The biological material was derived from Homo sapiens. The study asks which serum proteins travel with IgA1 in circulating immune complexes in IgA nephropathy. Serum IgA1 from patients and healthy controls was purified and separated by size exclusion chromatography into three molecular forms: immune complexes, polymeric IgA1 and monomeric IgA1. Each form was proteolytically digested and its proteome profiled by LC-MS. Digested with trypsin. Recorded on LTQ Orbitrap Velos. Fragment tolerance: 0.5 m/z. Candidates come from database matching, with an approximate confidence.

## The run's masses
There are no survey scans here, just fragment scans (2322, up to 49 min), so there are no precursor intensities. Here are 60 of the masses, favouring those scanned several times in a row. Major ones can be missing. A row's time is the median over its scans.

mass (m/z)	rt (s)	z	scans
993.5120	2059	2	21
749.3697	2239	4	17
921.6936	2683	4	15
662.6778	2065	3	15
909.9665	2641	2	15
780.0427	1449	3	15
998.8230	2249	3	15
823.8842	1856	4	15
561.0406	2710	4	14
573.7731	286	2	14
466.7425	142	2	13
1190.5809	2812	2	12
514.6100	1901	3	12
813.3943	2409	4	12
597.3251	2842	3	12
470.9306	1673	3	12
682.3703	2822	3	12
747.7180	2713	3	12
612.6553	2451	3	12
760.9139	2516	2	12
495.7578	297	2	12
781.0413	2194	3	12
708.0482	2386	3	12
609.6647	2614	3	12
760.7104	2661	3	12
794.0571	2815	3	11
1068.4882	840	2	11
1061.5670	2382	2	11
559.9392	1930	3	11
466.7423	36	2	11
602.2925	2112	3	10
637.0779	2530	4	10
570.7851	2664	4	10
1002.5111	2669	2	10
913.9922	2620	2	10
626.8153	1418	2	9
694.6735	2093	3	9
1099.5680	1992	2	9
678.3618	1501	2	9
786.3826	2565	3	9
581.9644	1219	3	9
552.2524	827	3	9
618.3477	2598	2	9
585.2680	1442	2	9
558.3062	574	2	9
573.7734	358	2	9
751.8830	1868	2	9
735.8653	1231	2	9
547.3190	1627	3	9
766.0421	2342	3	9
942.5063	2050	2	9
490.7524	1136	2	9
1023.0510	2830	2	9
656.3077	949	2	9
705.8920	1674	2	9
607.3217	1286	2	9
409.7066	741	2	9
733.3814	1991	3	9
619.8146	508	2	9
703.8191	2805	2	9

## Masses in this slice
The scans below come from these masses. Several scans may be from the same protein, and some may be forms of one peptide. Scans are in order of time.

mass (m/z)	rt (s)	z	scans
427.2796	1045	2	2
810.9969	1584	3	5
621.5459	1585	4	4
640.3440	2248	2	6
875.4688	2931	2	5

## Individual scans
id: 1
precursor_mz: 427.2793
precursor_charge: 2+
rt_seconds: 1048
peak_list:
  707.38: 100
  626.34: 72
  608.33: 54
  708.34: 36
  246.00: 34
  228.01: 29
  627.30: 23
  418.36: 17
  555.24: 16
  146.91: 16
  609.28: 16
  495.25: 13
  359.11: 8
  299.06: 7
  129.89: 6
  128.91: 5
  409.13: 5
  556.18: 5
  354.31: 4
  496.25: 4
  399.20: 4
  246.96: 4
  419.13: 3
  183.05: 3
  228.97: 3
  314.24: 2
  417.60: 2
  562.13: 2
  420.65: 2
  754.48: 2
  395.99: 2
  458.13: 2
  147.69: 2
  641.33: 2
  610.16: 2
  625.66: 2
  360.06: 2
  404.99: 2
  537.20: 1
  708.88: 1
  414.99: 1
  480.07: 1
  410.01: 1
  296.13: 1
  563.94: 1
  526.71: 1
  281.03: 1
Likeliest peptide: no peptide assigned

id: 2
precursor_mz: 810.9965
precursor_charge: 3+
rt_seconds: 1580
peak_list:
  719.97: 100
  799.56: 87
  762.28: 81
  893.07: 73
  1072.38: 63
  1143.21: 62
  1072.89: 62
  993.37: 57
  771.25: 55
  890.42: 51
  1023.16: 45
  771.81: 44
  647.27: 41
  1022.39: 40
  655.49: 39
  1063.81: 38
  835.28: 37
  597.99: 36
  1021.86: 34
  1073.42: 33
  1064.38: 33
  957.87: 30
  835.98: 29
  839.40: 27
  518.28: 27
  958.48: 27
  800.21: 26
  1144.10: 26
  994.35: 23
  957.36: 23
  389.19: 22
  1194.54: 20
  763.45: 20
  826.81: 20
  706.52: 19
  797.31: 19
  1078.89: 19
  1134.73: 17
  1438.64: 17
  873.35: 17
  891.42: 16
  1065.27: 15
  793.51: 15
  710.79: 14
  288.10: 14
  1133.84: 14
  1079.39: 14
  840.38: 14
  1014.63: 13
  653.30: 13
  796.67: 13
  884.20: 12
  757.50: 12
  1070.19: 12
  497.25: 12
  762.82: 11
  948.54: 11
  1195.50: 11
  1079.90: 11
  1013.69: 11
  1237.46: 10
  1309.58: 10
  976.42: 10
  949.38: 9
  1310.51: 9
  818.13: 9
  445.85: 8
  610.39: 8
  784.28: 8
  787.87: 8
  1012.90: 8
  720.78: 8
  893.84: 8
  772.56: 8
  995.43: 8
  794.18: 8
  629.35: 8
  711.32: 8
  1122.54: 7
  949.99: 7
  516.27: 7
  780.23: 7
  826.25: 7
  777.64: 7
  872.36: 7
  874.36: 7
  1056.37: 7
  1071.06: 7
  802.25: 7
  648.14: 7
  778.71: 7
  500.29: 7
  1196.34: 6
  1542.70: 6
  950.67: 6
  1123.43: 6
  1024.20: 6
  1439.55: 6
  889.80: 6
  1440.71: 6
Likeliest peptide: TWVEHWPEEDECQDEENQK (near certain)
From: Complement C3 (C3, P01024)
Peak assignments: 389.19: y(3), 518.28: y(4), 647.27: y(5), 762.28: y(6), 890.42: y(7), 445.85: y(7) 2+, 993.37: y(8), 497.25: y(8) 2+, 1122.54: y(9), 1237.46: y(10), 796.67: y(13) 2+, 889.80: y(14) 2+, 958.48: y(15) 2+, 1023.16: y(16) 2+, 1072.38: y(17) 2+, 777.64: y(18) 3+, 288.10: b(2), 516.27: b(4), 653.30: b(5), 839.40: b(6), 1194.54: b(9), 597.99: b(9) 2+, 1309.58: b(10), 655.49: b(10) 2+, 1438.64: b(11), 719.97: b(11) 2+, 771.25: b(12) 2+, 835.28: b(13) 2+, 893.07: b(14) 2+, 957.36: b(15) 2+, 1021.86: b(16) 2+, 1078.89: b(17) 2+, 1143.21: b(18) 2+, 500.29: y(4)-H2O, 629.35: y(5)-H2O, 872.36: y(7)-H2O, 873.35: y(7)-NH3, 610.39: y(10)-H2O 2+, 787.87: y(13)-H2O 2+, 710.79: b(11)-H2O 2+, 826.25: b(13)-H2O 2+, 948.54: b(15)-H2O 2+, 1012.90: b(16)-H2O 2+, 648.14: y(5) M+1, 840.38: b(6) M+1, 874.36: y(7)-NH3 M+1, 891.42: y(7) M+1, 994.35: y(8) M+1, 1123.43: y(9) M+1, 1195.50: b(9) M+1, 1310.51: b(10) M+1, 1439.55: b(11) M+1

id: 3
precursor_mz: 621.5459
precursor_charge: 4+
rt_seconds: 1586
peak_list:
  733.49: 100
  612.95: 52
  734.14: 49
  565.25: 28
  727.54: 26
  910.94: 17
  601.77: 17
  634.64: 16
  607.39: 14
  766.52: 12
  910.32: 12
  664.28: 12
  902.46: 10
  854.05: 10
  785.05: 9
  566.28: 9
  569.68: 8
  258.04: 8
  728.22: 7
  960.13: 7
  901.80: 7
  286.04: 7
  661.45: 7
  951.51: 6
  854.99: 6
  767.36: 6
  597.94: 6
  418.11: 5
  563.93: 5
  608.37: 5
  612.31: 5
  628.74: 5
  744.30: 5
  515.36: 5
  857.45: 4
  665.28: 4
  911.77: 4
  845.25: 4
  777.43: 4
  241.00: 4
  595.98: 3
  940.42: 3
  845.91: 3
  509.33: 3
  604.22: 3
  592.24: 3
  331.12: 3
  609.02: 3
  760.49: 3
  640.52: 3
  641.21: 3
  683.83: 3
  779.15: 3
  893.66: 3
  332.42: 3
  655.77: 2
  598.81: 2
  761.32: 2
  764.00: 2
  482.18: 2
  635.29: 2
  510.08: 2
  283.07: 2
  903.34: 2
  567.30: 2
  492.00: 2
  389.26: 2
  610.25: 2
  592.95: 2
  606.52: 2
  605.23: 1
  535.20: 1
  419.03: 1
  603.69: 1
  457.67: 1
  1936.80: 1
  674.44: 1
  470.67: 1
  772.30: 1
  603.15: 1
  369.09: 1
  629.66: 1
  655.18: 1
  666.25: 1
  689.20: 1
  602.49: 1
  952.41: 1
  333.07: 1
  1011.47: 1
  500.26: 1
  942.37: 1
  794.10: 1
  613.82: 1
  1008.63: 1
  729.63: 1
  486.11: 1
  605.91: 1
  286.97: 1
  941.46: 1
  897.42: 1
Likeliest peptide: WVSEEHEEAHHTAYLVFSPSK (near certain)
From: Alpha-2-macroglobulin (A2M, P01023)
Peak assignments: 331.12: y(3), 418.11: y(4), 565.25: y(5), 664.28: y(6), 777.43: y(7), 940.42: y(8), 661.45: y(17) 3+, 733.49: y(19) 3+, 766.52: y(20) 3+, 286.04: b(2), 854.05: b(14) 2+, 910.32: b(15) 2+, 607.39: b(15) 3+, 960.13: b(16) 2+, 785.05: y(14)-H2O 2+, 258.04: a(2), 727.54: y(19)-H2O 3+ or b(12)-H2O 2+, 419.03: y(4) M+1, 566.28: y(5) M+1, 665.28: y(6) M+1, 941.46: y(8) M+1

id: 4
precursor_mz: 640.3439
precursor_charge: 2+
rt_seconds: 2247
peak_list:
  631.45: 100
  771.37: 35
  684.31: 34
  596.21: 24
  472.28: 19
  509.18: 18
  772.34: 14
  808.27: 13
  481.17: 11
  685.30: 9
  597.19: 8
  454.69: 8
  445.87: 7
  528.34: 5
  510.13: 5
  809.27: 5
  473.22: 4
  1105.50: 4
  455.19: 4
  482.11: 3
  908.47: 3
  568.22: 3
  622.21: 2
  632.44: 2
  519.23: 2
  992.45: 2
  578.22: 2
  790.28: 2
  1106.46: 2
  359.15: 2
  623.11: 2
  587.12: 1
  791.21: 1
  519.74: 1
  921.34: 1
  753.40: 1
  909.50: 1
Likeliest peptide: ASEALQHPWLK (long shot)
From: Titin (TTN, Q8WZ42), if the peptide is right
Peak assignments: 808.27: y(6), 472.28: b(5), 790.28: y(6)-H2O, 1105.50: a(10), 596.21: y(10)-H2O 2+ or y(10)-NH3 2+, 631.45: precursor-H2O 2+, 473.22: b(5) M+1, 809.27: y(6) M+1

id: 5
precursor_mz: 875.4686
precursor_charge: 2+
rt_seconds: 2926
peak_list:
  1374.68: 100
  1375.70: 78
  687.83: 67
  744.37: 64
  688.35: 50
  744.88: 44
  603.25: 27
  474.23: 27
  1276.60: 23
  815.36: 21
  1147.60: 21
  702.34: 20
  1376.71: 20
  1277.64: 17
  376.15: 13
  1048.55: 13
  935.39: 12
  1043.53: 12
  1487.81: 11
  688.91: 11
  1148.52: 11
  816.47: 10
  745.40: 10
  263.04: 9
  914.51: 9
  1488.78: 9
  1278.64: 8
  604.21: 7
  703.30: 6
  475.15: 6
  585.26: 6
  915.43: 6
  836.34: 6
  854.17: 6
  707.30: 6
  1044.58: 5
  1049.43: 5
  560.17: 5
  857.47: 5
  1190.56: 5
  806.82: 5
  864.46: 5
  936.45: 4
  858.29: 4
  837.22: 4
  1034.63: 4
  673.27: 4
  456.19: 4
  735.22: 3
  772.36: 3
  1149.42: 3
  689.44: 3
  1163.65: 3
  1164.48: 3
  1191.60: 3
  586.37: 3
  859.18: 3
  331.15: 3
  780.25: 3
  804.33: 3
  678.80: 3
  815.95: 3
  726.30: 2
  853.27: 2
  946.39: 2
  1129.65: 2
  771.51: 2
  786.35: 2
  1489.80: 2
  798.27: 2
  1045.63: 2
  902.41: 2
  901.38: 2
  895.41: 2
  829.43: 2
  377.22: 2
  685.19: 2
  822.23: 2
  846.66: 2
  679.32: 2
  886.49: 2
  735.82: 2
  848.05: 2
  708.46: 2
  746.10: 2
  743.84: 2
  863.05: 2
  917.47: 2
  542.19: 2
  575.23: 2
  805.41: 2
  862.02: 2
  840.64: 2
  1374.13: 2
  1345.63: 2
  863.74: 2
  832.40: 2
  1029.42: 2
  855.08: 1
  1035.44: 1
Likeliest peptide: YVLPSFEVIVEPTEK (near certain)
From: Complement C3 (C3, P01024)
Peak assignments: 377.22: y(3), 474.23: y(4), 603.25: y(5), 702.34: y(6), 815.36: y(7), 914.51: y(8), 1043.53: y(9), 1190.56: y(10), 1277.64: y(11), 1374.68: y(12), 687.83: y(12) 2+, 1487.81: y(13), 744.37: y(13) 2+, 263.04: b(2), 376.15: b(3), 560.17: b(5), 707.30: b(6), 836.34: b(7), 935.39: b(8), 1048.55: b(9), 1147.60: b(10), 1276.60: b(11), 585.26: y(5)-H2O, 917.47: b(8)-H2O, 1129.65: b(10)-H2O, 475.15: y(4) M+1, 586.37: y(5)-H2O M+1, 604.21: y(5) M+1, 703.30: y(6) M+1, 708.46: b(6) M+1, 915.43: y(8) M+1, 936.45: b(8) M+1, 1044.58: y(9) M+1, 1049.43: b(9) M+1, 1148.52: b(10) M+1, 1191.60: y(10) M+1, 1278.64: y(11) M+1, 1375.70: y(12) M+1, 1488.78: y(13) M+1

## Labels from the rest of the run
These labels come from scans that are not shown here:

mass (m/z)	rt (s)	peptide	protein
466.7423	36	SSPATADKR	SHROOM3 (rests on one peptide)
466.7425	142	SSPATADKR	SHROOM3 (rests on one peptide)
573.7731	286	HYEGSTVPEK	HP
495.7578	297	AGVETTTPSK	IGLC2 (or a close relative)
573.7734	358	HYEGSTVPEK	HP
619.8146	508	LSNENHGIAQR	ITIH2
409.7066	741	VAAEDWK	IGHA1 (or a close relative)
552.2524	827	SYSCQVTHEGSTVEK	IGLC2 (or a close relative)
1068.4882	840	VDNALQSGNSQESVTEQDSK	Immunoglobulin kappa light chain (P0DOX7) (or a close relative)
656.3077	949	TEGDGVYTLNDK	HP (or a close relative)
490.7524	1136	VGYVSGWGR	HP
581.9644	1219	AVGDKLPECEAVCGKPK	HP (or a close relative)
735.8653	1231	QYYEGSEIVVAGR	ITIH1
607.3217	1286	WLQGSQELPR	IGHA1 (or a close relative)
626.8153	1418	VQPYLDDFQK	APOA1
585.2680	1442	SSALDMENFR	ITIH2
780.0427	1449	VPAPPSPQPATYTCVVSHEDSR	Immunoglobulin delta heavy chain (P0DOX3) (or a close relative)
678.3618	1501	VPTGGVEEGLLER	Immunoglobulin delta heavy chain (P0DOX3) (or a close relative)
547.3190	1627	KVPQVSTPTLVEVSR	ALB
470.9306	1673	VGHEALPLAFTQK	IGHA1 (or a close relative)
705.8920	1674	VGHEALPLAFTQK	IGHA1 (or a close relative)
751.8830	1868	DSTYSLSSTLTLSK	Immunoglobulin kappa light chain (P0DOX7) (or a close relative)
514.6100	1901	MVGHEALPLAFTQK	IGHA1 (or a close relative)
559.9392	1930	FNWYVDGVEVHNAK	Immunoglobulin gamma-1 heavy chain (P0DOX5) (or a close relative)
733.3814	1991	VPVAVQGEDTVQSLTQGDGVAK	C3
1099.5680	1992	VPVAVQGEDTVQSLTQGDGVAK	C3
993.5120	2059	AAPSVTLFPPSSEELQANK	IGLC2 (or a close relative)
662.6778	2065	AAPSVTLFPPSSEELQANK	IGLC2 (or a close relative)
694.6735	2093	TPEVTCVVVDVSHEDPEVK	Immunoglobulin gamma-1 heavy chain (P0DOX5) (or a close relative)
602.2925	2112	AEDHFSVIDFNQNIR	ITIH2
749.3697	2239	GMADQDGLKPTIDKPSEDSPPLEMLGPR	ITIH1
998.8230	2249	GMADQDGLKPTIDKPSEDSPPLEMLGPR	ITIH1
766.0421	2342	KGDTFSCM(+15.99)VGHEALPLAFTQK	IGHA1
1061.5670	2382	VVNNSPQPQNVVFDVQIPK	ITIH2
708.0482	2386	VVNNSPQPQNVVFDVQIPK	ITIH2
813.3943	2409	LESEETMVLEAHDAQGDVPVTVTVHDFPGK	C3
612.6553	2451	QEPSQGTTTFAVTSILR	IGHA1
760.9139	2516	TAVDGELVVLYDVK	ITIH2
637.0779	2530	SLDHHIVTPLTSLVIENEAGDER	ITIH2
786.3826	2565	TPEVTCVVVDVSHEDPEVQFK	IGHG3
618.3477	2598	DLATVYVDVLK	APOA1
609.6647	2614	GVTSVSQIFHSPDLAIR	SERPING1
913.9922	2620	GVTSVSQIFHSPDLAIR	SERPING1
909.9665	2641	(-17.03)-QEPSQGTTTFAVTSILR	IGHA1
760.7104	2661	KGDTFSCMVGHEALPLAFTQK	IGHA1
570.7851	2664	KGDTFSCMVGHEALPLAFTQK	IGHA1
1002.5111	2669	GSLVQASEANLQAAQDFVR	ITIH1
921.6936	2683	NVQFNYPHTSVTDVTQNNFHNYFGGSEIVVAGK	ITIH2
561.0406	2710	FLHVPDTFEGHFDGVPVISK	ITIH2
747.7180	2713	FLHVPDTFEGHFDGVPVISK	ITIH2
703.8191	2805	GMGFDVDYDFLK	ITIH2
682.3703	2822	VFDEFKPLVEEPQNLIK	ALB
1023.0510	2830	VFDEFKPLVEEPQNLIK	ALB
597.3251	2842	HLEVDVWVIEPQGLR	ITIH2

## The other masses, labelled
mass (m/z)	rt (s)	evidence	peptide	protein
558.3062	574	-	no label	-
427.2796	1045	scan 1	no label	-
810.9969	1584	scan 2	TWVEHWPEEDECQDEENQK	C3
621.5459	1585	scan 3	WVSEEHEEAHHTAYLVFSPSK	A2M
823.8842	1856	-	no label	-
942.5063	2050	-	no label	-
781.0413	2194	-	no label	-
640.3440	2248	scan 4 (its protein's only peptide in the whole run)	ASEALQHPWLK (only a guess)	TTN, if the peptide is right (rests on one peptide)
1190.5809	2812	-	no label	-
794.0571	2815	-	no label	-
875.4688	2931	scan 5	YVLPSFEVIVEPTEK	C3

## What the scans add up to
- Scans 2 and 5: 2 peptides of Complement C3 (C3, P01024). These scans cover residues 227-241 and 1626-1644 of its 1663 residues.